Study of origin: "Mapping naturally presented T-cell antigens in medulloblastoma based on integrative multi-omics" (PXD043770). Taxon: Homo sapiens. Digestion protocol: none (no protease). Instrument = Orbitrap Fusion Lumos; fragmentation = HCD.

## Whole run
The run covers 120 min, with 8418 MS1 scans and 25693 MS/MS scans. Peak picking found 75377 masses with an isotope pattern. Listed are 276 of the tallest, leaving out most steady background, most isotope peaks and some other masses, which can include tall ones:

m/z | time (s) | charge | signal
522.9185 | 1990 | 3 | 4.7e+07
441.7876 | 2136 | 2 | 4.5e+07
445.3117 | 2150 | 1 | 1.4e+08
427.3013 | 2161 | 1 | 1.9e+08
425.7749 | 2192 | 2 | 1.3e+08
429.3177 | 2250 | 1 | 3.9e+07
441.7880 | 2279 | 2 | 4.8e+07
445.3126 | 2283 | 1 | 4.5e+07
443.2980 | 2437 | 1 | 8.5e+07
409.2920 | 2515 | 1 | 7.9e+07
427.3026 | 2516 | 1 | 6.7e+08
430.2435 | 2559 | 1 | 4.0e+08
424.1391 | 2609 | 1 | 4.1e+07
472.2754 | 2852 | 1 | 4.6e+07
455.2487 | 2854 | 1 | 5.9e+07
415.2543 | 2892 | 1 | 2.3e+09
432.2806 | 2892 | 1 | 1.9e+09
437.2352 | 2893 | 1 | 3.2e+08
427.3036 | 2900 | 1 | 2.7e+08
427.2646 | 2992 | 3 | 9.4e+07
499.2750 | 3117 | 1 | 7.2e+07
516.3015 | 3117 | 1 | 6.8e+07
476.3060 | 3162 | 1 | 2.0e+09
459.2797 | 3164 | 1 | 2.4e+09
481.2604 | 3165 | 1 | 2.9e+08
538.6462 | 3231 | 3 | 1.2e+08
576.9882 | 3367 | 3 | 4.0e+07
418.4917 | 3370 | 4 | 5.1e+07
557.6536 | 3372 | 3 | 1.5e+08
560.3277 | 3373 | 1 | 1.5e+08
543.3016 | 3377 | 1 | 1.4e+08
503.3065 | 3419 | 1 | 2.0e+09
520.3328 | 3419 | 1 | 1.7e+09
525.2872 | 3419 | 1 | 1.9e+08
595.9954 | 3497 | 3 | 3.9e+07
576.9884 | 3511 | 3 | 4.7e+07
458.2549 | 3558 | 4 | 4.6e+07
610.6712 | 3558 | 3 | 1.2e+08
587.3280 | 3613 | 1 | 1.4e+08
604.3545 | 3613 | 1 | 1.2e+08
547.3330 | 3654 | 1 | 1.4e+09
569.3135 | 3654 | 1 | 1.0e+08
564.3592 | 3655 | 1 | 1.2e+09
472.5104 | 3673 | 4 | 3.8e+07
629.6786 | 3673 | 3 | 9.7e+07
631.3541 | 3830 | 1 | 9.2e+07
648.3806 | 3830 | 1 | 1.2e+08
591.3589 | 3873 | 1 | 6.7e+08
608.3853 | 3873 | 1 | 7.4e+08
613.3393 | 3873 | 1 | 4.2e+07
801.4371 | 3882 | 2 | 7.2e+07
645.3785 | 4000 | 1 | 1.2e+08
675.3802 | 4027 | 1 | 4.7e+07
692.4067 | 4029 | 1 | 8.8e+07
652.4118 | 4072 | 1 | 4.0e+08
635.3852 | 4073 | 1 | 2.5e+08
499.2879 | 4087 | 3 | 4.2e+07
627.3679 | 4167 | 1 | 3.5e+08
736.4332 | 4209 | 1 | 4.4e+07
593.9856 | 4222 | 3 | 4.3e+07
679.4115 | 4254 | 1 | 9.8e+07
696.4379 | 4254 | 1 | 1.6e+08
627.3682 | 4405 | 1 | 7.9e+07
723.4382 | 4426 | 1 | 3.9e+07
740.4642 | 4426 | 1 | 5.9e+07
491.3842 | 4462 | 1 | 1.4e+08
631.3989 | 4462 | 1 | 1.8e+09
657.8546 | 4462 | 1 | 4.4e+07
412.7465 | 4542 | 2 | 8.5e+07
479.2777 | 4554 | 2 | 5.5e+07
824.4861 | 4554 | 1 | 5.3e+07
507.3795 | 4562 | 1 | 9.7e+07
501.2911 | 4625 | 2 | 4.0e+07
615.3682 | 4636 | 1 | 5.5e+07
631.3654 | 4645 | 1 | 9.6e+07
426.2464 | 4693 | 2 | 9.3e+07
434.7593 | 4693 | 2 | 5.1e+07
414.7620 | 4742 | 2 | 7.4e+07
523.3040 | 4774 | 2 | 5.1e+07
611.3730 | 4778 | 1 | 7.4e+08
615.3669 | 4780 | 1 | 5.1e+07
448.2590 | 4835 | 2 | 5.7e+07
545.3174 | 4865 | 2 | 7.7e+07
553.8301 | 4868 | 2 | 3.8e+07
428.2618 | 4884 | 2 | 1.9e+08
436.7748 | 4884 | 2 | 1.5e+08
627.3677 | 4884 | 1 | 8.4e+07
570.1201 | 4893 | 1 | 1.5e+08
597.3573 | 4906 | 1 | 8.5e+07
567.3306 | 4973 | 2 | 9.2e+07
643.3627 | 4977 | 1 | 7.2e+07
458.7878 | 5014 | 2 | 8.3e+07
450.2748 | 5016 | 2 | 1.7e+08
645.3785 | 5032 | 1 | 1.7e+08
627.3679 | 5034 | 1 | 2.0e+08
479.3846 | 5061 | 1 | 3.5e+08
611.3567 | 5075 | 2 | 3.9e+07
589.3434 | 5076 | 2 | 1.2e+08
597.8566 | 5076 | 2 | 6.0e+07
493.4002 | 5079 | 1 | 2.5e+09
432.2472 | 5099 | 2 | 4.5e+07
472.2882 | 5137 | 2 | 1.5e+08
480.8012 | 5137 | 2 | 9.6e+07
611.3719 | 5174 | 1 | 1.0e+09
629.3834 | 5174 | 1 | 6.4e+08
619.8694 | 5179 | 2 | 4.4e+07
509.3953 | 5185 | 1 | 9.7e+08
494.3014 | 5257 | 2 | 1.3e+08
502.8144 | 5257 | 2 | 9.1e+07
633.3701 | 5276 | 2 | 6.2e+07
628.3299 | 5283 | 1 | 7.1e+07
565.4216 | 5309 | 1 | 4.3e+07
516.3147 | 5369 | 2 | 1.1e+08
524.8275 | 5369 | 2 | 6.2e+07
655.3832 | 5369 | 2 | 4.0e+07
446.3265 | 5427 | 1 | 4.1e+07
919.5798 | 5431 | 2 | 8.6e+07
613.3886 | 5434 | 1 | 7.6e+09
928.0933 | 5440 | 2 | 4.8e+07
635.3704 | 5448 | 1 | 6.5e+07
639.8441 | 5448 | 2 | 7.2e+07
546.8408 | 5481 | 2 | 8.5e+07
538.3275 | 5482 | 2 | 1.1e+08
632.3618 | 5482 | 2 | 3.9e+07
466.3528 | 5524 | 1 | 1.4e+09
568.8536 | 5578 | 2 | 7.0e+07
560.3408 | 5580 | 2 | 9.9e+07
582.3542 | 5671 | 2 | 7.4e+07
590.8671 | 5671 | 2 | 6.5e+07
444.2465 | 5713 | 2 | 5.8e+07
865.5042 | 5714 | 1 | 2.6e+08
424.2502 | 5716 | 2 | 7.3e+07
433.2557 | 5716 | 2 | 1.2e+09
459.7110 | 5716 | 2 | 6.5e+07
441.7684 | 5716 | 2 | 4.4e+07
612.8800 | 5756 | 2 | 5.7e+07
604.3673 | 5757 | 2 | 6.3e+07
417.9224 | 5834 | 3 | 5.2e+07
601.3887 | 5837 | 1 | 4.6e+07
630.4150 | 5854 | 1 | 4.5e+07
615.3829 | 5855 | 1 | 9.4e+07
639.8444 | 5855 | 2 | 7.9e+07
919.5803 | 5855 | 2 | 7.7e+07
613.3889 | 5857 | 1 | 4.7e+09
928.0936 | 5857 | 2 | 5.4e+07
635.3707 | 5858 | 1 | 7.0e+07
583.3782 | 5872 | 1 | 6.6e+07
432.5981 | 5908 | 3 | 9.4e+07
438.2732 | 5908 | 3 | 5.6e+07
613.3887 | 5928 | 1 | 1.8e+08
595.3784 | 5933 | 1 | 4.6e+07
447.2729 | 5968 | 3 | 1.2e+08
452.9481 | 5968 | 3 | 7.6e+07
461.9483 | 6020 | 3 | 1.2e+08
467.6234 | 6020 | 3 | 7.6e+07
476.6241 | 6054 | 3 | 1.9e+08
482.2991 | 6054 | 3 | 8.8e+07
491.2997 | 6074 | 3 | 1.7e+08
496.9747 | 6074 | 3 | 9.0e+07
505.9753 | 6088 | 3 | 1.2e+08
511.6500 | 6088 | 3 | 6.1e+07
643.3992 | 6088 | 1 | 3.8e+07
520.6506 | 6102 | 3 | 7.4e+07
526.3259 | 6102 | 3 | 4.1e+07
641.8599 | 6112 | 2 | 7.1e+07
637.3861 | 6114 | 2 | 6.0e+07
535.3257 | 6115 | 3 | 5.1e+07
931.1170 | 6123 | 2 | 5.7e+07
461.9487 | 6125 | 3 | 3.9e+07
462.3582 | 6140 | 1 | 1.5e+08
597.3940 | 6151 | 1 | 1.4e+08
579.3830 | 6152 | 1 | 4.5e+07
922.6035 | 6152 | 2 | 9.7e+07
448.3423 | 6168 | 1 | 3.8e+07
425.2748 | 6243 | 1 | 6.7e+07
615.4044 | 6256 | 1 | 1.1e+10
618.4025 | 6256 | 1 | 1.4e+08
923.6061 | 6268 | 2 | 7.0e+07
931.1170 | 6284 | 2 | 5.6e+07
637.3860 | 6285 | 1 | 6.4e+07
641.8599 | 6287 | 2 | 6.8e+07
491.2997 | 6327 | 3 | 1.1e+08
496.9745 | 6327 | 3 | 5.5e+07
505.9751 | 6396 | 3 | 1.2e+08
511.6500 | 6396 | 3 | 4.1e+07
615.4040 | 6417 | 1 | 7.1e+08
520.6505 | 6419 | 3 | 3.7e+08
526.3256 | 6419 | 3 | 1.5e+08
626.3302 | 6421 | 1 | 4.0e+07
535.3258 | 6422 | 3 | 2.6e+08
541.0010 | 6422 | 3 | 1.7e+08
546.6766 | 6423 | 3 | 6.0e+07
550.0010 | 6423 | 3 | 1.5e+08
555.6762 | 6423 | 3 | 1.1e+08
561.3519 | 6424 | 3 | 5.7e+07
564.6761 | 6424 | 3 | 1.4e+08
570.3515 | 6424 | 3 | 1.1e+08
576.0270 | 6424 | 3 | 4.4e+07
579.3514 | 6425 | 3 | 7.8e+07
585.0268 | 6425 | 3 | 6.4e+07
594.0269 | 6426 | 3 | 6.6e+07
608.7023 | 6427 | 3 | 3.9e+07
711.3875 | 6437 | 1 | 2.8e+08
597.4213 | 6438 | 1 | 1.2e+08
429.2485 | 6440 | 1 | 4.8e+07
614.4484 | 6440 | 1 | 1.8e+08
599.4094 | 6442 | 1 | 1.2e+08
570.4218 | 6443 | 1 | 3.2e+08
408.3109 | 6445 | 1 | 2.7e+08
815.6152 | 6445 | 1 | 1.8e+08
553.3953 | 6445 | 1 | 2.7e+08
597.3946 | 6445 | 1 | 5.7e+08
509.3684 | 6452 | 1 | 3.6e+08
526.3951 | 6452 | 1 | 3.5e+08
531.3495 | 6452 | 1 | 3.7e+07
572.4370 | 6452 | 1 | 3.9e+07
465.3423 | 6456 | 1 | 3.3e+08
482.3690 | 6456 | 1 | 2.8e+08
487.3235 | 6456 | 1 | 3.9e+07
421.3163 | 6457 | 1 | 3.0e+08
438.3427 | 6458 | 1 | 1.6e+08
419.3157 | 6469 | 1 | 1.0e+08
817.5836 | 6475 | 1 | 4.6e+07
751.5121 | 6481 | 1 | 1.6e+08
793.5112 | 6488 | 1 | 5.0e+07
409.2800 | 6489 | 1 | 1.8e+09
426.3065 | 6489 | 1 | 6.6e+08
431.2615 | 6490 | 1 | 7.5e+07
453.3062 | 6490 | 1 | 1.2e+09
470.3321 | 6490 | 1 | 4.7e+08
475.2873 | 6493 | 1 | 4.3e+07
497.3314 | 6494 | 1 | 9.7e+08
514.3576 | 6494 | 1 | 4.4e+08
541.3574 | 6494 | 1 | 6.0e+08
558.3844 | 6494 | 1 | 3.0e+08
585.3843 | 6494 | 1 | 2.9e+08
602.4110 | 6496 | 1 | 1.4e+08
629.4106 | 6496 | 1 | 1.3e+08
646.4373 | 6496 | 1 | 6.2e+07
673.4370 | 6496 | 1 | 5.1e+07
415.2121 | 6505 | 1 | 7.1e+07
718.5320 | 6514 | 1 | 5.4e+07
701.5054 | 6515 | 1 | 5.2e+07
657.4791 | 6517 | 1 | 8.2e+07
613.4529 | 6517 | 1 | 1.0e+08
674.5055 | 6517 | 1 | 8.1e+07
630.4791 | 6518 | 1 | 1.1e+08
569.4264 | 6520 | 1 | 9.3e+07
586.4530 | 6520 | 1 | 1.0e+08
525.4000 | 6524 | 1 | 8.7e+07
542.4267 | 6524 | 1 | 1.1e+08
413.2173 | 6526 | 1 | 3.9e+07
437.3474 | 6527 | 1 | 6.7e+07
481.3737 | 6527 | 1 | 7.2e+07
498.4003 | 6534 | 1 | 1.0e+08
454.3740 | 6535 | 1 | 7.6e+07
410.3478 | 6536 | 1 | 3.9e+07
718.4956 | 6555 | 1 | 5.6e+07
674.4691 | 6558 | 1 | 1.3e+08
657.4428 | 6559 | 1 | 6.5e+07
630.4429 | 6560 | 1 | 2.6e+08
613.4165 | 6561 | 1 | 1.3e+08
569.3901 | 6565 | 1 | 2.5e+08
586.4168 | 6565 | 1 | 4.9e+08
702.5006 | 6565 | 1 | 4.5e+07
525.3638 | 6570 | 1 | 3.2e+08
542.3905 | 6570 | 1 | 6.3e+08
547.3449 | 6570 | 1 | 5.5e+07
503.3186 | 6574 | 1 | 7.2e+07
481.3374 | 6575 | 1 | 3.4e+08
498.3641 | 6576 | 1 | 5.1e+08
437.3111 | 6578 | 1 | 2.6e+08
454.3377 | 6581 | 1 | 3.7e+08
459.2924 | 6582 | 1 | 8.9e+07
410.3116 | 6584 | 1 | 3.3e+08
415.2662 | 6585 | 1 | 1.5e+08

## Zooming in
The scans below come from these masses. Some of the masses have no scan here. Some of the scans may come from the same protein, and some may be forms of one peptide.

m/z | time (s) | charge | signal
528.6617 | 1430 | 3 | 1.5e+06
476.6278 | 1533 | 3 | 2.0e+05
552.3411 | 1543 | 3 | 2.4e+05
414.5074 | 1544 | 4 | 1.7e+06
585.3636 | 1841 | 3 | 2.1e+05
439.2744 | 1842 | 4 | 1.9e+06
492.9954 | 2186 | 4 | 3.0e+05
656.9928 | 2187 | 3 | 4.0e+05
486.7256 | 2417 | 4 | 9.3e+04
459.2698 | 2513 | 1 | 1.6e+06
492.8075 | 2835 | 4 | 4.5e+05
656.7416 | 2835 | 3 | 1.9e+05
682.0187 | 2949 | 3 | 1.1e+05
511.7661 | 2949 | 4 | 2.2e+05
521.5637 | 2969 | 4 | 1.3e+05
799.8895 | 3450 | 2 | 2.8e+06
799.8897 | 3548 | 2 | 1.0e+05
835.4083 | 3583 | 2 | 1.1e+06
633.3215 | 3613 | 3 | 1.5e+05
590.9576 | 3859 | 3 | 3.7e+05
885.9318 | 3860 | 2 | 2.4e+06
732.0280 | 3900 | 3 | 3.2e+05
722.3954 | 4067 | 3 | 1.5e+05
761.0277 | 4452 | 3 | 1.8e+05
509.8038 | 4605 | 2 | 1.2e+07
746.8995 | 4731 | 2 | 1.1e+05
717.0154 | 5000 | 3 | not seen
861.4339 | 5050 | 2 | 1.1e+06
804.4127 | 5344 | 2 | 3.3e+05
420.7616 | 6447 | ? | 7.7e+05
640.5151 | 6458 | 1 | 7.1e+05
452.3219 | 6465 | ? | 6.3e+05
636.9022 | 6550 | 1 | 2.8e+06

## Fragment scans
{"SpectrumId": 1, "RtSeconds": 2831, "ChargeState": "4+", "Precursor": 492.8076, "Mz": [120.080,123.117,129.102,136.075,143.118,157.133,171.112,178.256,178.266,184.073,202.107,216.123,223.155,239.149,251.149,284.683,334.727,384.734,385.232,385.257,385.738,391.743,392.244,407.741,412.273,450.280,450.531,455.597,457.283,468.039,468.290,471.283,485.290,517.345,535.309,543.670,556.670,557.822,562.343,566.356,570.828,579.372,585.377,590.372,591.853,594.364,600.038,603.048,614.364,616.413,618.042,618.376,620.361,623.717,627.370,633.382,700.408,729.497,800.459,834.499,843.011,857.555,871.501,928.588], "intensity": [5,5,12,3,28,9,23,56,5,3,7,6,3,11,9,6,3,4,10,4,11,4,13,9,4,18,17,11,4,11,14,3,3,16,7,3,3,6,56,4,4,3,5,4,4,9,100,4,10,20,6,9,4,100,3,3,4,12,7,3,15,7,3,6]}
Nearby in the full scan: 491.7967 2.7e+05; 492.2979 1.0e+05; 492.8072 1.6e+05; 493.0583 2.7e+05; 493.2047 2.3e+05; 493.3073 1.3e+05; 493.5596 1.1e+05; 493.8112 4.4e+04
Rank 1: VAIGQKRSTVAQLVKRLT (0.99)
From: ATP synthase F(1) complex subunit alpha, mitochondrial (ATP5F1A, P25705)
Assigned peaks: {"y4": 517.345, "y5": 616.413, "y6": 729.497, "y7": 857.555, "y8": 928.588, "y15 2+": 843.011, "y15 3+": 562.343, "y16 3+": 600.038, "y16 4+": 450.280, "y17 3+": 623.717, "y17 4+": 468.039, "b2": 171.112, "b9 2+": 471.283, "b12 2+": 620.361, "y15-NH3 2+": 834.499, "a2": 143.118, "y16 4+ isotope": 450.531, "y17 4+ isotope": 468.290}

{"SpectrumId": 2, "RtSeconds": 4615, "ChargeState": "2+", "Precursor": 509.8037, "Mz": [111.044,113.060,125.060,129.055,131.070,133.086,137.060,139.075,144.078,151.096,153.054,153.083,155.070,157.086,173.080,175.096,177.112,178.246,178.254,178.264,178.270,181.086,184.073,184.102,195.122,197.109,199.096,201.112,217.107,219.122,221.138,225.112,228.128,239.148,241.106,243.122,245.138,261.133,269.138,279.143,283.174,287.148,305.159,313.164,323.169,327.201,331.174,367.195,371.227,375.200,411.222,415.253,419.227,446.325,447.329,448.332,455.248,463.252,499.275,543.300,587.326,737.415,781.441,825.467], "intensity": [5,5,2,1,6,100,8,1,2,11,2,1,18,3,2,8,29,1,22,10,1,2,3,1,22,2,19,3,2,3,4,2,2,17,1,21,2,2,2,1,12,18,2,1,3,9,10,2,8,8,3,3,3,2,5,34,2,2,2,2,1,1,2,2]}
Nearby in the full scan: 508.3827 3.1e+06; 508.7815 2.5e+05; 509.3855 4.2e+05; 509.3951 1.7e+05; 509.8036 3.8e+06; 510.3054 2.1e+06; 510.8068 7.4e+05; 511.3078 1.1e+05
Rank 1: unknown

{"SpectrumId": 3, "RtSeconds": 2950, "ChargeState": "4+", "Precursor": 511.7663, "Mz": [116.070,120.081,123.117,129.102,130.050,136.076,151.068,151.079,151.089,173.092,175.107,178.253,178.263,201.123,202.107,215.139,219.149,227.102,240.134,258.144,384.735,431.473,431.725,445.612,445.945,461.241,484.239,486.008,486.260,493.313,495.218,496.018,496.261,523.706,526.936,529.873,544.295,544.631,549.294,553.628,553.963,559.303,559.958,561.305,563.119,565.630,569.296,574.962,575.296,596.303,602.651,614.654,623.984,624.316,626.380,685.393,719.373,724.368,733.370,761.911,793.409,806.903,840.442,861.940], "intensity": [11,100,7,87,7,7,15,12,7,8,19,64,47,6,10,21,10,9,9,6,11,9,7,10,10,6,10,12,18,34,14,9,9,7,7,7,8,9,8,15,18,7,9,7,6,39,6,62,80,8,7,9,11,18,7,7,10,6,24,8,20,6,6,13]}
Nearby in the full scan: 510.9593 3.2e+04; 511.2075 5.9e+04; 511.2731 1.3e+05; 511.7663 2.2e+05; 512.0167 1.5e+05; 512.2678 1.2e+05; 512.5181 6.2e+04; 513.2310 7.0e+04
Rank 1: (+42.01)-SKPELKEDKM(+15.99)LEVHFVG (0.98)
From: Origin recognition complex subunit 2 (ORC2, Q13416)
Assigned peaks: {"y2": 175.107, "y12 2+": 724.368, "y15 3+": 596.303, "b1": 130.050, "b2": 258.144, "b4": 484.239, "b9 2+": 549.294, "b13 2+": 793.409, "b14 2+": 861.940, "b14 3+": 574.962, "b15 3+": 623.984, "b2-H2O": 240.134, "Imm-F": 120.081, "b14 3+ isotope": 575.296, "b15 3+ isotope": 624.316}

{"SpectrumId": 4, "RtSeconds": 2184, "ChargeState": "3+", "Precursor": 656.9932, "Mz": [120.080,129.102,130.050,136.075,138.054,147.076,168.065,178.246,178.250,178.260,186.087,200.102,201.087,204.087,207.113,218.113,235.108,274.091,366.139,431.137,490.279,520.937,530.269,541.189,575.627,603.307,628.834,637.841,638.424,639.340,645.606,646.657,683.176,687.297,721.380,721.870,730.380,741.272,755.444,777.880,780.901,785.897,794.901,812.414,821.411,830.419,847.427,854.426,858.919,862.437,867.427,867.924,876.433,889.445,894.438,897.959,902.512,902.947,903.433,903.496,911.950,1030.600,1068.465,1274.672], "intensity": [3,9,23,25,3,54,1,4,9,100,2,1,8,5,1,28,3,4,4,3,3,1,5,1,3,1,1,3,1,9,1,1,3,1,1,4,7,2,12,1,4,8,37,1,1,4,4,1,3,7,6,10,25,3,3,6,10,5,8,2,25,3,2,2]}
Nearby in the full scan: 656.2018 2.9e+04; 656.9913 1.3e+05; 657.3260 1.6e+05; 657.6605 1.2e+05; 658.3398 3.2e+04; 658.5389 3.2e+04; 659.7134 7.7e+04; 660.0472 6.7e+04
Rank 1: EKRELVFKEDGQEYAQ (0.90); KERELVFKEDGQEYAQ (0.10)
The order of two neighbouring residues is in doubt.
From: Eukaryotic translation initiation factor 1A, Y-chromosomal (EIF1AY, O14602) (or a close relative)
Assigned peaks for the leading candidate: {"y1": 147.076, "y2": 218.113, "b6": 755.444, "b7": 902.512, "b8": 1030.600, "b10": 1274.672, "b10 2+": 637.841, "b12 2+": 730.380, "b13 2+": 794.901, "b14 2+": 876.433, "b15 2+": 911.950, "y1-NH3": 130.050, "y2-H2O": 200.102, "y2-NH3": 201.087, "b5-NH3": 639.340, "b10-H2O 2+": 628.834, "b12-H2O 2+": 721.380, "b12-NH3 2+": 721.870, "b13-H2O 2+": 785.897, "b14-H2O 2+": 867.427, "b14-NH3 2+": 867.924, "b15-H2O 2+": 902.947, "b15-NH3 2+": 903.433, "internal GQ": 186.087, "internal YA-CO": 207.113, "internal YA": 235.108, "Imm-F": 120.080, "Imm-Y": 136.075}

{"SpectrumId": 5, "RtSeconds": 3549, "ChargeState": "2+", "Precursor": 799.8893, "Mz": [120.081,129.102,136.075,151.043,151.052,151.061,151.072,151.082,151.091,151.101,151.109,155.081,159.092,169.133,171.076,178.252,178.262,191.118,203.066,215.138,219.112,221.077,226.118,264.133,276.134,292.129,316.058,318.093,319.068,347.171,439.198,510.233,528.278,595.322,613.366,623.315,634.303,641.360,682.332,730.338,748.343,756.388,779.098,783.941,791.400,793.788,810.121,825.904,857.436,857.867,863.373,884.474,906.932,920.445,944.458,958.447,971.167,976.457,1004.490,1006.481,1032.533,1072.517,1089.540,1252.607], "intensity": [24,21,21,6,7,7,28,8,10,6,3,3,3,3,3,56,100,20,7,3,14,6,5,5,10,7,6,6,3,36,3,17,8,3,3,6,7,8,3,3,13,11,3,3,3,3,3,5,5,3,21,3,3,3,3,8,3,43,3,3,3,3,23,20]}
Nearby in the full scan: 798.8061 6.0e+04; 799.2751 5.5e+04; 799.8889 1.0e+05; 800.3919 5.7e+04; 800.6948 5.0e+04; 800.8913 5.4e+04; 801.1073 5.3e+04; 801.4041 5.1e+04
Rank 1: AFQYIIDNKGIDSD (0.99)
From: Cathepsin S (CTSS, P25774)
Assigned peaks: {"y2": 221.077, "y6": 634.303, "y7": 748.343, "y8": 863.373, "y9": 976.457, "y10": 1089.540, "y11": 1252.607, "b2": 219.112, "b3": 347.171, "b4": 510.233, "b5": 623.315, "y2-H2O": 203.066, "y3-H2O": 318.093, "y7-H2O": 730.338, "y9-H2O": 958.447, "y10-NH3": 1072.517, "a2": 191.118, "a5": 595.322, "internal QY-CO": 264.133, "internal FQ": 276.134, "internal QY": 292.129, "internal FQY": 439.198, "Imm-F": 120.081, "Imm-Y": 136.075}

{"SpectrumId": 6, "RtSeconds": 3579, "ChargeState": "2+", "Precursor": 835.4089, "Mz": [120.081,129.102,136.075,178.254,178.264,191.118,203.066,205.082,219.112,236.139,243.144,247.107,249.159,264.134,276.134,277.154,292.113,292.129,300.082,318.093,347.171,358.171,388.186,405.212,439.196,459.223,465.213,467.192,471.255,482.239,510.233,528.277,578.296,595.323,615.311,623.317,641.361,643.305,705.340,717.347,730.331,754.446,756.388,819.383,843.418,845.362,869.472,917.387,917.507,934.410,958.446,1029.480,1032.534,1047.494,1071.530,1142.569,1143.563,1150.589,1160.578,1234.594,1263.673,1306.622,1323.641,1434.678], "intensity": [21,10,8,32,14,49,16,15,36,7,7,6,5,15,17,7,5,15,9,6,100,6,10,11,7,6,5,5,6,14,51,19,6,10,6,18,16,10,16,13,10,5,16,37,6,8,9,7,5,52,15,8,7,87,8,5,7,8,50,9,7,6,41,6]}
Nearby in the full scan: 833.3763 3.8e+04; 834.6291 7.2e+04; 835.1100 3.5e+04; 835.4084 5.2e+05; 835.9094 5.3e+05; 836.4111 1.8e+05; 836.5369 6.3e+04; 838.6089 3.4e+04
Relative to scan 5, this peptide measures about 71.04 Da heavier. Recurring here: scan 5's b2, b3, b4 and b5. Moved by the same mass: that scan's y2 to 292.113 (y3 here), y6 to 705.340 (y7 here), y7 to 819.383 (y8 here), y8 to 934.410 (y9 here), y9 to 1047.494 (y10 here).
Rank 1: AFQYIIDNKGIDSDA (0.99)
From: Cathepsin S (CTSS, P25774)
Assigned peaks: {"y2": 205.082, "y3": 292.113, "y7": 705.340, "y8": 819.383, "y9": 934.410, "y10": 1047.494, "y11": 1160.578, "y12": 1323.641, "b2": 219.112, "b3": 347.171, "b4": 510.233, "b5": 623.317, "b10": 1150.589, "b11": 1263.673, "y9-NH3": 917.387, "y10-H2O": 1029.480, "y11-H2O": 1142.569, "y12-NH3": 1306.622, "y13-NH3": 1434.678, "y13-H2O 2+": 717.347, "a2": 191.118, "a4": 482.239, "a5": 595.323, "internal DS": 203.066, "internal NK": 243.144, "internal YI-CO": 249.159, "internal QY-CO": 264.134, "internal FQ": 276.134, "internal YI": 277.154, "internal QY": 292.129, "internal DSD-H2O": 300.082, "internal DSD": 318.093, "internal DNK": 358.171, "internal QYI": 405.212, "internal FQY": 439.196, "internal IDNK": 471.255, "Imm-F": 120.081, "Imm-Y": 136.075, "y11-H2O isotope": 1143.563}

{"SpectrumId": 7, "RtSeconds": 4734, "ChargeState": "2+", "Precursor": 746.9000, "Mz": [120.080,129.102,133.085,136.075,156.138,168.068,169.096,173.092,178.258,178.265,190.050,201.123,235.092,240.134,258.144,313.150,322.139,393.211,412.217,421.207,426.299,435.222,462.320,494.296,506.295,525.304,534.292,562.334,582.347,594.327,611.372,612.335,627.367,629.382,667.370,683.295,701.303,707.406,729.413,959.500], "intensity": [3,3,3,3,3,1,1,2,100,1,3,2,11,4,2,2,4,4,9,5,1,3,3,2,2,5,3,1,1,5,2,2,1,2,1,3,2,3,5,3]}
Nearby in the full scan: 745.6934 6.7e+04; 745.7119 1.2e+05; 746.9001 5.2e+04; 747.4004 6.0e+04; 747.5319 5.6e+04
Rank 1: VSAYIPTNVISITD (0.80); something else (0.20)
From: ATP synthase F(1) complex subunit alpha, mitochondrial (ATP5F1A, P25705), if the peptide is right
Assigned peaks: {"y2": 235.092, "y9": 959.500, "b3": 258.144, "b4": 421.207, "b5": 534.292, "b2-H2O": 169.096, "b3-H2O": 240.134, "a4": 393.211, "a5": 506.295, "Imm-Y": 136.075}

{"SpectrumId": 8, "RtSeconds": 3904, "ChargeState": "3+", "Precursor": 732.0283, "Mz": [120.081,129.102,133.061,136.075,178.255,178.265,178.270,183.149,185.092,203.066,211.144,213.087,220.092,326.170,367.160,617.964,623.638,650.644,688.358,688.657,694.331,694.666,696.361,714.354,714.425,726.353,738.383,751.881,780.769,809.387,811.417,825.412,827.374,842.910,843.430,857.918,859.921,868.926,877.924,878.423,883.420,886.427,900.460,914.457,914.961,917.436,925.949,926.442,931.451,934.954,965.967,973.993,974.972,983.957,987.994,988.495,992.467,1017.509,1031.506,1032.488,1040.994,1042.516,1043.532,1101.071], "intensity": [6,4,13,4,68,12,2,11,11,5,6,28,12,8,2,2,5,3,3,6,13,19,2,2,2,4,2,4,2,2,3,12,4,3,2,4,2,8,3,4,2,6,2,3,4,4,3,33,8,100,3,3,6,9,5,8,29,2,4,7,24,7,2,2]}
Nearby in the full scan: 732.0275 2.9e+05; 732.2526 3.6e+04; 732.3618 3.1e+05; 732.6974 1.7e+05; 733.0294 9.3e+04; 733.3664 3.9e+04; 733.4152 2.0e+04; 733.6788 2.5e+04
Rank 1: LPDPSGQWRDTRVYGVFSN (0.99)
From: Semaphorin-7A (SEMA7A, O75326)
Assigned peaks: {"y1": 133.061, "y2": 220.092, "y3": 367.160, "y14 2+": 842.910, "y15 2+": 886.427, "y16 2+": 934.954, "y16 3+": 623.638, "y17 2+": 992.467, "y18 2+": 1040.994, "y18 3+": 694.331, "b2": 211.144, "b3": 326.170, "b16 2+": 914.457, "b17 2+": 987.994, "b18 2+": 1031.506, "y2-NH3": 203.066, "y16-H2O 2+": 925.949, "y16-NH3 2+": 926.442, "y17-NH3 2+": 983.957, "y18-NH3 2+": 1032.488, "a2": 183.149, "precursor-NH3 3+": 726.353, "internal PS": 185.092, "internal PD": 213.087, "Imm-F": 120.081, "Imm-Y": 136.075, "y18 3+ isotope": 694.666, "b16 2+ isotope": 914.961, "b17 2+ isotope": 988.495}

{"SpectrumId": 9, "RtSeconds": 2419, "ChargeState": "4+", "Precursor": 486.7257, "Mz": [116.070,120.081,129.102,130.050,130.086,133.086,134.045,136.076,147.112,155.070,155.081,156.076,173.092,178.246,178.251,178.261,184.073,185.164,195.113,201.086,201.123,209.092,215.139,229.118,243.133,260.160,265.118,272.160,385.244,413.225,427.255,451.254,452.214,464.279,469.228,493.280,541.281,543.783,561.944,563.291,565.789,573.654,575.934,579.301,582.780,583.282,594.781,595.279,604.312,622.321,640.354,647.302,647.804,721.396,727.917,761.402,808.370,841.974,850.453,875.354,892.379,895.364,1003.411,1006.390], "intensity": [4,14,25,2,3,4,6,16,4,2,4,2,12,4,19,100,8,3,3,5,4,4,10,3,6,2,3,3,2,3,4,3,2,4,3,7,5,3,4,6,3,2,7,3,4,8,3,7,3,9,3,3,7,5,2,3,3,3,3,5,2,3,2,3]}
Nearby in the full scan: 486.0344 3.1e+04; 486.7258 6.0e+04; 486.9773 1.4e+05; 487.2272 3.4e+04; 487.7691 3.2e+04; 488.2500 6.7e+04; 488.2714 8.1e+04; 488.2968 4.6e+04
Rank 1: AEQAERYDEMVESMKK (0.90)
From: 14-3-3 protein epsilon (YWHAE, P62258)
Assigned peaks: {"y1": 147.112, "y4": 493.280, "y5": 622.321, "y6": 721.396, "y13 2+": 808.370, "b2": 201.086, "y1-H2O": 129.102, "y1-NH3": 130.086, "y3-NH3 2+": 195.113, "y5-H2O": 604.312, "a2": 173.092, "Imm-Y": 136.076}

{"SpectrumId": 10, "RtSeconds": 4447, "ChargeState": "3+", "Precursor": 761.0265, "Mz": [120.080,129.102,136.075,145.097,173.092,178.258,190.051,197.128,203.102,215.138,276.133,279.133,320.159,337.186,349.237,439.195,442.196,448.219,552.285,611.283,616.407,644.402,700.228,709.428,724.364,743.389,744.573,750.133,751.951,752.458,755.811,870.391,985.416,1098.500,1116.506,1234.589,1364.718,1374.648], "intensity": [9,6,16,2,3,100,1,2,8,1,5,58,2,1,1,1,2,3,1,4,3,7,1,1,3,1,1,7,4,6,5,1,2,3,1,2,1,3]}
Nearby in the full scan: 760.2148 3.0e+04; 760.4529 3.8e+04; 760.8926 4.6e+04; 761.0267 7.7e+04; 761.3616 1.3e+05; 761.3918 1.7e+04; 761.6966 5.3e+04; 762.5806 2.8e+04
Rank 1: TAFQYIIDNKGIDSDASYPY (0.90)
From: Cathepsin S (CTSS, P25774)
Assigned peaks: {"y2": 279.133, "y3": 442.196, "b2": 173.092, "b3": 320.159, "b4": 448.219, "b5": 611.283, "b6": 724.364, "b12": 1364.718, "a2": 145.097, "internal FQY": 439.195, "Imm-F": 120.080, "Imm-Y": 136.075}

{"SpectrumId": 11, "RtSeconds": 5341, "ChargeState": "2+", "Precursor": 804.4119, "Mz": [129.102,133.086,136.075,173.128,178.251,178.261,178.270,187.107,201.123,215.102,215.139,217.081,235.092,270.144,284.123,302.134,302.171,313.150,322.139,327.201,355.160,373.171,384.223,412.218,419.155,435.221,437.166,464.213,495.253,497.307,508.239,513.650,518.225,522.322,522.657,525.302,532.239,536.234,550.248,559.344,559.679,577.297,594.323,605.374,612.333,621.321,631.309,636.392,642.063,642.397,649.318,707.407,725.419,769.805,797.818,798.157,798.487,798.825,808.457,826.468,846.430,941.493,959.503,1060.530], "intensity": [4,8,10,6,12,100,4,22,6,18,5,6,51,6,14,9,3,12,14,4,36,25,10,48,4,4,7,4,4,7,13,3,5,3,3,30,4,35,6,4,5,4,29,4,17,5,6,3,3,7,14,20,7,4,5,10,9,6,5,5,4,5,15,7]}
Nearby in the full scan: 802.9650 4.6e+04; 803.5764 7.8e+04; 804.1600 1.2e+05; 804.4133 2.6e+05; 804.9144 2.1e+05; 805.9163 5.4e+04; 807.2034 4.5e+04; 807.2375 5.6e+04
Rank 1: DVSAYIPTNVISITD (0.99)
From: ATP synthase F(1) complex subunit alpha, mitochondrial (ATP5F1A, P25705)
Assigned peaks: {"y2": 235.092, "y9": 959.503, "b2": 215.102, "b3": 302.134, "b4": 373.171, "b5": 536.234, "b6": 649.318, "b10": 1060.530, "y2-H2O": 217.081, "y9-H2O": 941.493, "b3-H2O": 284.123, "b4-H2O": 355.160, "b5-H2O": 518.225, "b6-H2O": 631.309, "a2": 187.107, "a5": 508.239, "a6": 621.321, "internal SIT": 302.171, "internal PTN": 313.150, "internal SAY": 322.139, "internal NVI": 327.201, "internal PTNV": 412.218, "internal SAYI": 435.221, "internal PTNVI": 525.302, "internal PTNVIS": 612.333, "Imm-Y": 136.075}

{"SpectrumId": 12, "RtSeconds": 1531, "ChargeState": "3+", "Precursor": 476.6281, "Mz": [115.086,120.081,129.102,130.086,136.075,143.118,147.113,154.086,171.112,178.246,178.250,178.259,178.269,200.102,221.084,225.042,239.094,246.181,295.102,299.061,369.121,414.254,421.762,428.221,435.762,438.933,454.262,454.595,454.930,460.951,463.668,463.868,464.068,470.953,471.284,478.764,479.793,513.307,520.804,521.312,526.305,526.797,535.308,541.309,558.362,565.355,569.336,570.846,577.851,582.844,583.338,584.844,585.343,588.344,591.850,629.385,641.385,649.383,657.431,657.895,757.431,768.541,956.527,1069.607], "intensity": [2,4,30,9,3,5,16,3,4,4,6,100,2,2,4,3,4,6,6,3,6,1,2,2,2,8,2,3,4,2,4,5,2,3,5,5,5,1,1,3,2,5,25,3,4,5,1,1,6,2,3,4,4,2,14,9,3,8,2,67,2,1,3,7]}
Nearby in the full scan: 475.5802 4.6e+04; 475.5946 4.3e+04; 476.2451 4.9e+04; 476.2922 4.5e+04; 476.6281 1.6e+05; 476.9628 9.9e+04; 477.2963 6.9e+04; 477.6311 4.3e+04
Rank 1: IGQKRSTVAQLVK (0.99)
From: ATP synthase F(1) complex subunit alpha, mitochondrial (ATP5F1A, P25705)
Assigned peaks: {"y1": 147.113, "y2": 246.181, "y5": 558.362, "y6": 657.431, "y10 2+": 565.355, "y11 2+": 629.385, "y12 2+": 657.895, "y12 3+": 438.933, "b2": 171.112, "b8 2+": 435.762, "b9 2+": 471.284, "b10": 1069.607, "b10 2+": 535.308, "b11 2+": 591.850, "b12 2+": 641.385, "y1-H2O": 129.102, "y1-NH3": 130.086, "y8-H2O 2+": 414.254, "y12-NH3 2+": 649.383, "b10-H2O 2+": 526.305, "b10-NH3 2+": 526.797, "b11-H2O 2+": 582.844, "b11-NH3 2+": 583.338, "a2": 143.118, "precursor-NH3 3+": 470.953, "internal AQ": 200.102}

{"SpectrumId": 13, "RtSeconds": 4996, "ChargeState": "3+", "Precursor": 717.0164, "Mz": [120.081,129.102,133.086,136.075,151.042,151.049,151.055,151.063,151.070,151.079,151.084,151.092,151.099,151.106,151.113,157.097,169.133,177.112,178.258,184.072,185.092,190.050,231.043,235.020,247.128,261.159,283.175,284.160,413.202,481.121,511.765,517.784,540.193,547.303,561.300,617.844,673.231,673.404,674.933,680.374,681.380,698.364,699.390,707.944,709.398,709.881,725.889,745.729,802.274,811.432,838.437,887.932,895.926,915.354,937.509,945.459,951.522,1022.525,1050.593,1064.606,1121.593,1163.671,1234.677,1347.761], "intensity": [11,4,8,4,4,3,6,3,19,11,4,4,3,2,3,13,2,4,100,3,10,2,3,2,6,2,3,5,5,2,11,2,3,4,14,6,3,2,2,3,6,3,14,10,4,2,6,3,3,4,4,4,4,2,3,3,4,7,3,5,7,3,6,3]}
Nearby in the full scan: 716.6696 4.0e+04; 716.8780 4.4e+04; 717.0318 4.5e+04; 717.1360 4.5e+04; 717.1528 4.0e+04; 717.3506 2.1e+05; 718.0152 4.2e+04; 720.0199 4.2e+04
Rank 1: EEEVFLKFVILHAEDDTD (0.60); something else (0.40)
From: TIR domain-containing adapter molecule 2 (TICAM2, Q86XR7), if the peptide is right
Assigned peaks: {"b8": 1022.525, "b8 2+": 511.765, "b9": 1121.593, "b9 2+": 561.300, "b10": 1234.677, "b10 2+": 617.844, "b11": 1347.761, "Imm-F": 120.081}

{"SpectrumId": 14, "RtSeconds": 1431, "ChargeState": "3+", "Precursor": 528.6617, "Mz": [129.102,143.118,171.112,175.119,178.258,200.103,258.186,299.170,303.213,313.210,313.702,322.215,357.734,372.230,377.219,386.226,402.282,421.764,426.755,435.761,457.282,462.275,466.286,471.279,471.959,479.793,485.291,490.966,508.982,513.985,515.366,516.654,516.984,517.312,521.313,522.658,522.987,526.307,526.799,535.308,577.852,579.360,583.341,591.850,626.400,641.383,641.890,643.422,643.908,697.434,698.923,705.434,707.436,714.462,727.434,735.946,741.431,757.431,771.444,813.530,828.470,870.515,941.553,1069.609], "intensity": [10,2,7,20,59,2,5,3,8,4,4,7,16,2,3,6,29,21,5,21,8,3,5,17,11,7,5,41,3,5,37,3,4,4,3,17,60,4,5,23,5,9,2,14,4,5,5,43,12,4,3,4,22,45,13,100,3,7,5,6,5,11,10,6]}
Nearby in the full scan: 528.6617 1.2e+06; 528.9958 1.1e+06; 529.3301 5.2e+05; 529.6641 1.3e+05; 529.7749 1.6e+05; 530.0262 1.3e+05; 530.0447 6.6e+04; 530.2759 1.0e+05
Against scan 12, the neutral mass is about 156.10 Da heavier. Shared peaks include that scan's b2, b8 2+, b9 2+, b10, b10 2+, b11 2+ and b12 2+. Shifted by that mass, divided by the ion's charge: that scan's y1 to 303.213 (y2 here), y2 to 402.282 (y3 here), y5 to 714.462 (y6 here), y6 to 813.530 (y7 here), y11 2+ to 707.436 (y12 2+ here).
Rank 1: IGQKRSTVAQLVKR (0.99)
From: ATP synthase F(1) complex subunit alpha, mitochondrial (ATP5F1A, P25705)
Assigned peaks: {"y1": 175.119, "y2": 303.213, "y3": 402.282, "y4": 515.366, "y4 2+": 258.186, "y5": 643.422, "y5 2+": 322.215, "y6": 714.462, "y6 2+": 357.734, "y7": 813.530, "y10 2+": 579.360, "y12 2+": 707.436, "y12 3+": 471.959, "y13 2+": 735.946, "y13 3+": 490.966, "b2": 171.112, "b3": 299.170, "b7": 771.444, "b7 2+": 386.226, "b8": 870.515, "b8 2+": 435.761, "b9": 941.553, "b9 2+": 471.279, "b10": 1069.609, "b10 2+": 535.308, "b11 2+": 591.850, "b12 2+": 641.383, "b13 2+": 705.434, "y5-NH3": 626.400, "y5-NH3 2+": 313.702, "y6-NH3": 697.434, "y12-NH3 2+": 698.923, "y13-NH3 2+": 727.434, "b7-H2O 2+": 377.219, "b8-H2O 2+": 426.755, "b9-H2O 2+": 462.275, "b10-H2O 2+": 526.307, "b10-NH3 2+": 526.799, "b11-NH3 2+": 583.341, "a2": 143.118, "precursor-H2O 3+": 522.658, "precursor-NH3 3+": 522.987, "internal AQ": 200.103, "b12 2+ isotope": 641.890}

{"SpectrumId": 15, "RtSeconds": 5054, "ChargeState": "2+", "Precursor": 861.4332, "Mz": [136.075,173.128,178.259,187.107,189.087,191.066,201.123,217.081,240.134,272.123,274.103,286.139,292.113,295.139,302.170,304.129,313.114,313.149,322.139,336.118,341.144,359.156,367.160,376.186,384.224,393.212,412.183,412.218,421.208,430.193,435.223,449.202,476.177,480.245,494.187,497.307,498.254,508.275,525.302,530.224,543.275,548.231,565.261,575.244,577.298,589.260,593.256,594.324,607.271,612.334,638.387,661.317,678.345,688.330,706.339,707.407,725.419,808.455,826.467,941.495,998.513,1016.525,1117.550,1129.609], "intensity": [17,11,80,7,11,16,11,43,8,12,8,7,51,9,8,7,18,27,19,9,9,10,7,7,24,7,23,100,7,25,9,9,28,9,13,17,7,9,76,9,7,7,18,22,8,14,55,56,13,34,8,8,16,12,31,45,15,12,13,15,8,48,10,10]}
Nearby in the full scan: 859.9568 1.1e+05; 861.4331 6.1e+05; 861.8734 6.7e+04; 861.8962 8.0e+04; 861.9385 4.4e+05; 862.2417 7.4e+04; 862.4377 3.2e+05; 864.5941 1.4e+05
Rank 1: GDVSAYIPTNVISITDG (0.99)
From: ATP synthase F(1) complex subunit alpha, mitochondrial (ATP5F1A, P25705)
Assigned peaks: {"y2": 191.066, "y3": 292.113, "y10": 1016.525, "y11": 1129.609, "b3": 272.123, "b4": 359.156, "b5": 430.193, "b6": 593.256, "b7": 706.339, "b11": 1117.550, "y3-H2O": 274.103, "y10-H2O": 998.513, "b4-H2O": 341.144, "b5-H2O": 412.183, "b6-H2O": 575.244, "b7-H2O": 688.330, "a6": 565.261, "a7": 678.345, "internal PTN-H2O": 295.139, "internal SIT": 302.170, "internal SAY-H2O": 304.129, "internal PTN": 313.149, "internal SAY": 322.139, "internal PTNV": 412.218, "internal VSAY": 421.208, "internal SAYI": 435.223, "internal PTNVI": 525.302, "internal PTNVIS": 612.334, "Imm-Y": 136.075}

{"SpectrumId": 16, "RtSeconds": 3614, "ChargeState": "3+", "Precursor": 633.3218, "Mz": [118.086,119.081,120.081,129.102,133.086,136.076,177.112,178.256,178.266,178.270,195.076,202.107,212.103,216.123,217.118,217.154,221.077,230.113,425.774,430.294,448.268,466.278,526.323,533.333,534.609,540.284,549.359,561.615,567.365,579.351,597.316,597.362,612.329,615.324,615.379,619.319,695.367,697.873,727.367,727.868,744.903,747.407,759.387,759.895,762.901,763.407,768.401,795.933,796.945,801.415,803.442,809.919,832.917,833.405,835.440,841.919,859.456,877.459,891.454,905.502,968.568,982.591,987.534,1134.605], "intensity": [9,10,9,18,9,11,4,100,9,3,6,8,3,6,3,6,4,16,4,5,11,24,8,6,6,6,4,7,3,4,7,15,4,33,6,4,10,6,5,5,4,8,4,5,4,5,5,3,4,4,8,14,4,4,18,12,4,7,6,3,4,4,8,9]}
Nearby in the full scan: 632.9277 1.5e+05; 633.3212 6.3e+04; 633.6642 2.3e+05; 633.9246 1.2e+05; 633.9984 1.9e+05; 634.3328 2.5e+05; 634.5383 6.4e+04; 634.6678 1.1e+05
Rank 1: KSATYRQHAQPPKPSSD (0.80); something else (0.20)
From: TBC domain-containing protein kinase-like protein (TBCK, Q8TEA7), if the peptide is right
Assigned peaks: {"y2": 221.077, "y7": 727.367, "y15 2+": 841.919, "y15 3+": 561.615, "b7": 835.440, "b13 2+": 747.407, "b14 2+": 795.933, "y15-H2O 2+": 832.917, "y15-NH3 2+": 833.405, "Imm-Y": 136.076}

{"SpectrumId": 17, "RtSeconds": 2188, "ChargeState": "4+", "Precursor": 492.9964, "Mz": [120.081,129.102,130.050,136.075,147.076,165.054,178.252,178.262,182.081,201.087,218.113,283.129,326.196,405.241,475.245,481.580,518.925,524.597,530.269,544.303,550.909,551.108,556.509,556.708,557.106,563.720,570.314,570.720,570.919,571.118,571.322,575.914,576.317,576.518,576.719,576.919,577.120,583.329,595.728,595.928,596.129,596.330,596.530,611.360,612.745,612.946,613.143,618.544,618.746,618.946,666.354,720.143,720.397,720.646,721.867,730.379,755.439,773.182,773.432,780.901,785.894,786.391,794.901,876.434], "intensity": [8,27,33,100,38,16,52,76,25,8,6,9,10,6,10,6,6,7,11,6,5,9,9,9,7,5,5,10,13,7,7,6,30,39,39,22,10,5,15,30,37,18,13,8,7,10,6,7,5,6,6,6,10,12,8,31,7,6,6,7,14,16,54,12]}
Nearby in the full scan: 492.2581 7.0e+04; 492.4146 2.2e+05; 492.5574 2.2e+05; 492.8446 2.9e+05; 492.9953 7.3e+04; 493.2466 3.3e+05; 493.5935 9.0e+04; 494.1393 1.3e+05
The same neutral mass as scan 4, in a different charge state and at about the same time. The peaks in common include that scan's b6, b12 2+, b13 2+, b14 2+, y1 and y2.
Rank 1: EKRELVFKEDGQEYAQ (0.80); KERELVFKEDGQEYAQ (0.10)
The order of two neighbouring residues is in doubt.
From: Eukaryotic translation initiation factor 1A, Y-chromosomal (EIF1AY, O14602) (or a close relative), if the peptide is right
Assigned peaks for the leading candidate: {"y1": 147.076, "y2": 218.113, "b6": 755.439, "b11 2+": 666.354, "b12 2+": 730.379, "b13 2+": 794.901, "b13 3+": 530.269, "b14 2+": 876.434, "y1-NH3": 130.050, "y2-NH3": 201.087, "b9-H2O 2+": 571.322, "b12-NH3 2+": 721.867, "b13-H2O 2+": 785.894, "b13-NH3 2+": 786.391, "Imm-F": 120.081, "Imm-Y": 136.075}

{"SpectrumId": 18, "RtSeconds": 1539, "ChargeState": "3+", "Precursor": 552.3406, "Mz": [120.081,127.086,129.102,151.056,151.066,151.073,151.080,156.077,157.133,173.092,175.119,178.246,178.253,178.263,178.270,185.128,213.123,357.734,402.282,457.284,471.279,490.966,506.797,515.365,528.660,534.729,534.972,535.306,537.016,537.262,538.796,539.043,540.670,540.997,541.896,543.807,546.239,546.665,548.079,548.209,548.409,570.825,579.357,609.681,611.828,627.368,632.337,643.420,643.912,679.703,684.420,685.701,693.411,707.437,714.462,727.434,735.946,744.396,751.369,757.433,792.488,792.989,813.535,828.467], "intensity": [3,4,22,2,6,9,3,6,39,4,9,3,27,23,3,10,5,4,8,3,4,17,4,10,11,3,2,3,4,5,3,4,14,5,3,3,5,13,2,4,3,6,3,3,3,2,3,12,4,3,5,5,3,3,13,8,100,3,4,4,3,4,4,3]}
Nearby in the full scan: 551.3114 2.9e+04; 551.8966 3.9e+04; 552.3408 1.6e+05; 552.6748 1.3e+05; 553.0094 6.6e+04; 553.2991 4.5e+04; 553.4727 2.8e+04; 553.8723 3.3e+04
Relative to scan 14, this peptide measures about 71.04 Da heavier. Shared peaks include scan 14's y5, y6, y6 2+, y7, y10 2+, y12 2+, y13 2+ and y13 3+. Moved by the same mass, divided by the ion's charge: scan 14's b8 2+ to 471.279 (b9 2+ here), b9 2+ to 506.797 (b10 2+ here), b10 2+ to 570.825 (b11 2+ here), b11 2+ to 627.368 (b12 2+ here).
Rank 1: AIGQKRSTVAQLVKR (0.99)
From: ATP synthase F(1) complex subunit alpha, mitochondrial (ATP5F1A, P25705)
Assigned peaks: {"y1": 175.119, "y3": 402.282, "y4": 515.365, "y5": 643.420, "y6": 714.462, "y6 2+": 357.734, "y7": 813.535, "y10 2+": 579.357, "y12 2+": 707.437, "y13 2+": 735.946, "y13 3+": 490.966, "y14 2+": 792.488, "y14 3+": 528.660, "b2": 185.128, "b9 2+": 471.279, "b10 2+": 506.797, "b11 2+": 570.825, "b12 2+": 627.368, "y13-NH3 2+": 727.434, "a2": 157.133, "precursor-NH3 3+": 546.665, "y14 2+ isotope": 792.989}

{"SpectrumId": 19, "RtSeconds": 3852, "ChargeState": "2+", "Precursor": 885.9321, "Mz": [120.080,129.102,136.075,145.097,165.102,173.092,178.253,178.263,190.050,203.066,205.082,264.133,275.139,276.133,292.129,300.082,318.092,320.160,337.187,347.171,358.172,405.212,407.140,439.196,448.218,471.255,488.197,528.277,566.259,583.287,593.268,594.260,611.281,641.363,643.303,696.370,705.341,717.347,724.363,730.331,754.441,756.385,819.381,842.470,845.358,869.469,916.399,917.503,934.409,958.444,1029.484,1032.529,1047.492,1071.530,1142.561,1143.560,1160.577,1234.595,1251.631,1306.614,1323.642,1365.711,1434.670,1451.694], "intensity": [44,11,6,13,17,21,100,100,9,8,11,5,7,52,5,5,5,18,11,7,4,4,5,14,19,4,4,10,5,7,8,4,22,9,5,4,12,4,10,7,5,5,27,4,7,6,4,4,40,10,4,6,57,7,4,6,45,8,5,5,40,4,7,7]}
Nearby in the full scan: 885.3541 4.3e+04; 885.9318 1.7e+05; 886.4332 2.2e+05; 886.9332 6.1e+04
Compared with scan 6, the neutral mass is about 101.05 Da heavier. Shared peaks include that scan's y2, y7, y8, y9, y10, y11 and y12. Moved by the same mass: that scan's b2 to 320.160 (b3 here), b3 to 448.218 (b4 here), b4 to 611.281 (b5 here), b5 to 724.363 (b6 here), b10 to 1251.631 (b11 here).
Rank 1: TAFQYIIDNKGIDSDA (0.99)
From: Cathepsin S (CTSS, P25774)
Assigned peaks: {"y2": 205.082, "y4": 407.140, "y7": 705.341, "y8": 819.381, "y9": 934.409, "y10": 1047.492, "y11": 1160.577, "y12": 1323.642, "y13": 1451.694, "b2": 173.092, "b3": 320.160, "b4": 448.218, "b5": 611.281, "b6": 724.363, "b11": 1251.631, "y9-H2O": 916.399, "y10-H2O": 1029.484, "y11-H2O": 1142.561, "y11-NH3": 1143.560, "y12-NH3": 1306.614, "y13-NH3": 1434.670, "y13-H2O 2+": 717.347, "b5-H2O": 593.268, "b5-NH3": 594.260, "a2": 145.097, "a5": 583.287, "a6": 696.370, "internal DS": 203.066, "internal QY-CO": 264.133, "internal FQ": 276.133, "internal QY": 292.129, "internal DSD-H2O": 300.082, "internal DSD": 318.092, "internal AFQ": 347.171, "internal DNK": 358.172, "internal QYI": 405.212, "internal FQY": 439.196, "internal IDNK": 471.255, "Imm-F": 120.080, "Imm-Y": 136.075}

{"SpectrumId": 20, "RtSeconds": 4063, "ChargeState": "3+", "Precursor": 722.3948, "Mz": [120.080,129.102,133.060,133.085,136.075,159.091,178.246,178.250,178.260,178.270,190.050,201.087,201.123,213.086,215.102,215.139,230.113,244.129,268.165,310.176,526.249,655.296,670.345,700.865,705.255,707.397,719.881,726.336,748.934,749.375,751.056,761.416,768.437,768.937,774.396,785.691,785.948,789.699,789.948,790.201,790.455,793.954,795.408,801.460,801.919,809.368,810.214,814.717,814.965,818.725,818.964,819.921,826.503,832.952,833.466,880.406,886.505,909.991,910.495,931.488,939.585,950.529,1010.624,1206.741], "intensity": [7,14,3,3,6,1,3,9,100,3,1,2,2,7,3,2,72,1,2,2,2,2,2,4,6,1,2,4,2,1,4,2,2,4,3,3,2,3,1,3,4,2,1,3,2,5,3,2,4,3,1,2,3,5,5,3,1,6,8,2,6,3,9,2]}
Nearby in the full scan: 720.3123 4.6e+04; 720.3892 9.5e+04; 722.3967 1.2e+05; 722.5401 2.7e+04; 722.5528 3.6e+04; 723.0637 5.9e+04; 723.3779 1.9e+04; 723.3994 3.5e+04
Rank 1: (+42.01)-ATLKEKLIAPVAEEEATVPN (0.90)
From: L-lactate dehydrogenase B chain (LDHB, P07195)
Assigned peaks: {"y1": 133.060, "y2": 230.113, "b2": 215.102, "b7": 826.503, "b8": 939.585, "b9": 1010.624, "b11": 1206.741, "b14 2+": 768.437, "b15 2+": 832.952, "y2-NH3": 213.086, "b3-H2O": 310.176, "b17-H2O 2+": 909.991, "internal APV": 268.165, "internal PVAEE": 526.249, "internal PVAEEE": 655.296, "b14 2+ isotope": 768.937, "b17-H2O 2+ isotope": 910.495}

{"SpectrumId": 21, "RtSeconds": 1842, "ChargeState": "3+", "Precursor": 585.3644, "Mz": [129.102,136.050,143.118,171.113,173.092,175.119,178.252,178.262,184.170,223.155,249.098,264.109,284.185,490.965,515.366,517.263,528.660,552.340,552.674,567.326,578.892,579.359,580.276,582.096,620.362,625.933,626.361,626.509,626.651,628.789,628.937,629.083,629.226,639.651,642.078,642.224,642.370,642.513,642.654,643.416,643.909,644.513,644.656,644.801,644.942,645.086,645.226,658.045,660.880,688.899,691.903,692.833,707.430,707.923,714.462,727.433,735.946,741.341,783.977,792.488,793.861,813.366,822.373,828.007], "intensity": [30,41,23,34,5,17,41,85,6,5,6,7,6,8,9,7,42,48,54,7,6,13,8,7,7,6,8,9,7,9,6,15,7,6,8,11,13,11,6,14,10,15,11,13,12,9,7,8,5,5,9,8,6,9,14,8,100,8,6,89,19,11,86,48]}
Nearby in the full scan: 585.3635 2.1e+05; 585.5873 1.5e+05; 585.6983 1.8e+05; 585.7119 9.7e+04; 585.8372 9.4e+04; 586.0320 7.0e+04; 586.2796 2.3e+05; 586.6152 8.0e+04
Relative to scan 18, the neutral mass is about 99.07 Da heavier. Recurring here: that scan's y4, y6, y10 2+, y12 2+, y13 2+, y13 3+, y14 2+ and y14 3+. Shifted by that mass, divided by the ion's charge: scan 18's b11 2+ to 620.362 (b12 2+ here).
Rank 1: VAIGQKRSTVAQLVKR (0.99)
From: ATP synthase F(1) complex subunit alpha, mitochondrial (ATP5F1A, P25705)
Assigned peaks: {"y1": 175.119, "y4": 515.366, "y6": 714.462, "y10 2+": 579.359, "y12 2+": 707.430, "y13 2+": 735.946, "y13 3+": 490.965, "y14 2+": 792.488, "y14 3+": 528.660, "y15 2+": 828.007, "y15 3+": 552.340, "b2": 171.113, "b12 2+": 620.362, "y13-NH3 2+": 727.433, "y14-NH3 2+": 783.977, "a2": 143.118, "y15 3+ isotope": 552.674}

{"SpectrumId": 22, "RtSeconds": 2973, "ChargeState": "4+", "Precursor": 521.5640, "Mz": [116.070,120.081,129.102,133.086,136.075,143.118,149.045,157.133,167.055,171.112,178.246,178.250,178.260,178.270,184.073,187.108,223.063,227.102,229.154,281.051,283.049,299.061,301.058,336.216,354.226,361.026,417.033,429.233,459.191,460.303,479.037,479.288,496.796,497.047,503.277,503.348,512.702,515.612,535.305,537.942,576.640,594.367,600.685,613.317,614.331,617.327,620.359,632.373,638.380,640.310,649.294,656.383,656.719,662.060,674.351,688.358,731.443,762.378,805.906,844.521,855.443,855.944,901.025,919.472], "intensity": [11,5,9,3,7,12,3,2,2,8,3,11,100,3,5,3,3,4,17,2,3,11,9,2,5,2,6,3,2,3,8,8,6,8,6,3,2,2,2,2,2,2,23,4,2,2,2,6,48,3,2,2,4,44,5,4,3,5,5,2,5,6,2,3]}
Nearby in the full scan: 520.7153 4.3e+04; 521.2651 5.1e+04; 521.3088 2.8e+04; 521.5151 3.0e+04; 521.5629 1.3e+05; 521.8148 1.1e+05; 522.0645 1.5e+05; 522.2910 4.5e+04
Compared with scan 1, this peptide measures about 115.03 Da heavier. Shared peaks include scan 1's b2 and b12 2+. Shifted by that mass, divided by the ion's charge: scan 1's y4 to 632.373 (y5 here), y5 to 731.443 (y6 here), y6 to 844.521 (y7 here), y15 3+ to 600.685 (y16 3+ here), y16 3+ to 638.380 (y17 3+ here).
Rank 1: VAIGQKRSTVAQLVKRLTD (0.90)
From: ATP synthase F(1) complex subunit alpha, mitochondrial (ATP5F1A, P25705)
Assigned peaks: {"y5": 632.373, "y6": 731.443, "y7": 844.521, "y16 3+": 600.685, "y17 3+": 638.380, "y17 4+": 479.037, "y18 3+": 662.060, "y18 4+": 496.796, "b2": 171.112, "b12 2+": 620.359, "a2": 143.118, "y17 4+ isotope": 479.288, "y18 4+ isotope": 497.047}
Apparently also in the isolation window: RSEEFLIAGKLQDG [z=3] - y6 617.327, b5 649.294, y7 688.358, b6 762.378

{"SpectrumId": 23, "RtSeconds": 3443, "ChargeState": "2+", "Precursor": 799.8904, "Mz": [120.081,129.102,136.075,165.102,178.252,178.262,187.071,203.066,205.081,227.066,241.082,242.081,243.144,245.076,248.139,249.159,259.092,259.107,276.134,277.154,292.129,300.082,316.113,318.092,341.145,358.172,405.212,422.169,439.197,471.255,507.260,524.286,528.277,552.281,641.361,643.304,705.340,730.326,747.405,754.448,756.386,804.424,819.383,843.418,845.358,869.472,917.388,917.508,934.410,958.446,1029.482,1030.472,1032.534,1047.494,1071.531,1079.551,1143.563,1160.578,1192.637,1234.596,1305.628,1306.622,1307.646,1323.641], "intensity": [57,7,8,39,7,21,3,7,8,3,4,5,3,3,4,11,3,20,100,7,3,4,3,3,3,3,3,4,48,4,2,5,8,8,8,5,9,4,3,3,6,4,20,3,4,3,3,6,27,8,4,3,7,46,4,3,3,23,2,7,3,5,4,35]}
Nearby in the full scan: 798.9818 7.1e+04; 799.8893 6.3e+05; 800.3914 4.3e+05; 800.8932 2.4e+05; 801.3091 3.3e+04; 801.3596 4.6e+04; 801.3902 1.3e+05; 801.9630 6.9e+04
Against scan 6, the neutral mass is about 71.04 Da lighter. Shared peaks include scan 6's y2, y7, y8, y9, y10, y11 and y12. Shifted by that mass: that scan's b3 to 276.134 (b2 here), b4 to 439.197 (b3 here), b5 to 552.281 (b4 here), b10 to 1079.551 (b9 here), b11 to 1192.637 (b10 here).
Rank 1: FQYIIDNKGIDSDA (0.99)
From: Cathepsin S (CTSS, P25774)
Assigned peaks: {"y2": 205.081, "y7": 705.340, "y8": 819.383, "y9": 934.410, "y10": 1047.494, "y11": 1160.578, "y12": 1323.641, "b2": 276.134, "b3": 439.197, "b4": 552.281, "b9": 1079.551, "b10": 1192.637, "y2-H2O": 187.071, "y9-NH3": 917.388, "y10-H2O": 1029.482, "y10-NH3": 1030.472, "y12-H2O": 1305.628, "y12-NH3": 1306.622, "b2-NH3": 259.107, "b3-NH3": 422.169, "a2": 248.139, "a4": 524.286, "internal DS": 203.066, "internal NK": 243.144, "internal YI-CO": 249.159, "internal YI": 277.154, "internal QY": 292.129, "internal DSD-H2O": 300.082, "internal DSD": 318.092, "internal DNK": 358.172, "internal QYI": 405.212, "internal IDNK": 471.255, "Imm-F": 120.081, "Imm-Y": 136.075}

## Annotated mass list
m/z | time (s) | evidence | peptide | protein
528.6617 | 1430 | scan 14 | IGQKRSTVAQLVKR | ATP5F1A
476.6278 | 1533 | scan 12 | IGQKRSTVAQLVK | ATP5F1A
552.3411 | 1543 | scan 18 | AIGQKRSTVAQLVKR | ATP5F1A
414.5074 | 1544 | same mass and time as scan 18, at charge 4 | AIGQKRSTVAQLVKR | ATP5F1A
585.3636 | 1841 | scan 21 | VAIGQKRSTVAQLVKR | ATP5F1A
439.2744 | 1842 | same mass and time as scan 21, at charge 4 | VAIGQKRSTVAQLVKR | ATP5F1A
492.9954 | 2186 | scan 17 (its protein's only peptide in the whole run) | EKRELVFKEDGQEYAQ (uncertain) | EIF1AY (or a close relative), if the peptide is right (rests on one peptide)
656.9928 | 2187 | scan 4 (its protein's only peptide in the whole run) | EKRELVFKEDGQEYAQ | EIF1AY (or a close relative) (rests on one peptide)
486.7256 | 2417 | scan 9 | AEQAERYDEMVESMKK | YWHAE
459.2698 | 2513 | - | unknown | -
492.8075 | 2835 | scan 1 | VAIGQKRSTVAQLVKRLT | ATP5F1A
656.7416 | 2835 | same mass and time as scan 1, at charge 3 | VAIGQKRSTVAQLVKRLT | ATP5F1A
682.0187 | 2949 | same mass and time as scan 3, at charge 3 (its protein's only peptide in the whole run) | (+42.01)-SKPELKEDKM(+15.99)LEVHFVG | ORC2 (rests on one peptide)
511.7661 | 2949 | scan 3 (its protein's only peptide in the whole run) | (+42.01)-SKPELKEDKM(+15.99)LEVHFVG | ORC2 (rests on one peptide)
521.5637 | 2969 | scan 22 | VAIGQKRSTVAQLVKRLTD | ATP5F1A
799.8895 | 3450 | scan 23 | FQYIIDNKGIDSDA | CTSS
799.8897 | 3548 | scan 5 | AFQYIIDNKGIDSD | CTSS
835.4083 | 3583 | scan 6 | AFQYIIDNKGIDSDA | CTSS
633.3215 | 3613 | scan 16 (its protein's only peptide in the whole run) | KSATYRQHAQPPKPSSD (uncertain) | TBCK, if the peptide is right (rests on one peptide)
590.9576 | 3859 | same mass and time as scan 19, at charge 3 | TAFQYIIDNKGIDSDA | CTSS
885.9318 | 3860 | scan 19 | TAFQYIIDNKGIDSDA | CTSS
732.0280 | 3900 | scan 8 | LPDPSGQWRDTRVYGVFSN | SEMA7A
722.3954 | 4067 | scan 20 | (+42.01)-ATLKEKLIAPVAEEEATVPN | LDHB
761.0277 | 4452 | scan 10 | TAFQYIIDNKGIDSDASYPY | CTSS
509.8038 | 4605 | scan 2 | unknown | -
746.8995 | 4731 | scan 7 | VSAYIPTNVISITD (uncertain) | ATP5F1A, if the peptide is right
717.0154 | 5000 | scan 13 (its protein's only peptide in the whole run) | EEEVFLKFVILHAEDDTD (uncertain) | TICAM2, if the peptide is right (rests on one peptide)
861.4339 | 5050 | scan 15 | GDVSAYIPTNVISITDG | ATP5F1A
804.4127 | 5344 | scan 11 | DVSAYIPTNVISITD | ATP5F1A
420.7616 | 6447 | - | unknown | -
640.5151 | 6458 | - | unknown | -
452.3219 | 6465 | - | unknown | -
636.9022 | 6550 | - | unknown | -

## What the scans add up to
- Scans 1, 11, 12, 14, 15, 18, 21 and 22: 8 peptides of ATP synthase F(1) complex subunit alpha, mitochondrial (ATP5F1A, P25705). These scans cover residues 247-265 and 375-391 of its 553 residues. Scan 7 may belong here too.
- Scans 5, 6, 10, 19 and 23: 5 peptides of Cathepsin S (CTSS, P25774). These scans cover residues 187-206 of its 331 residues.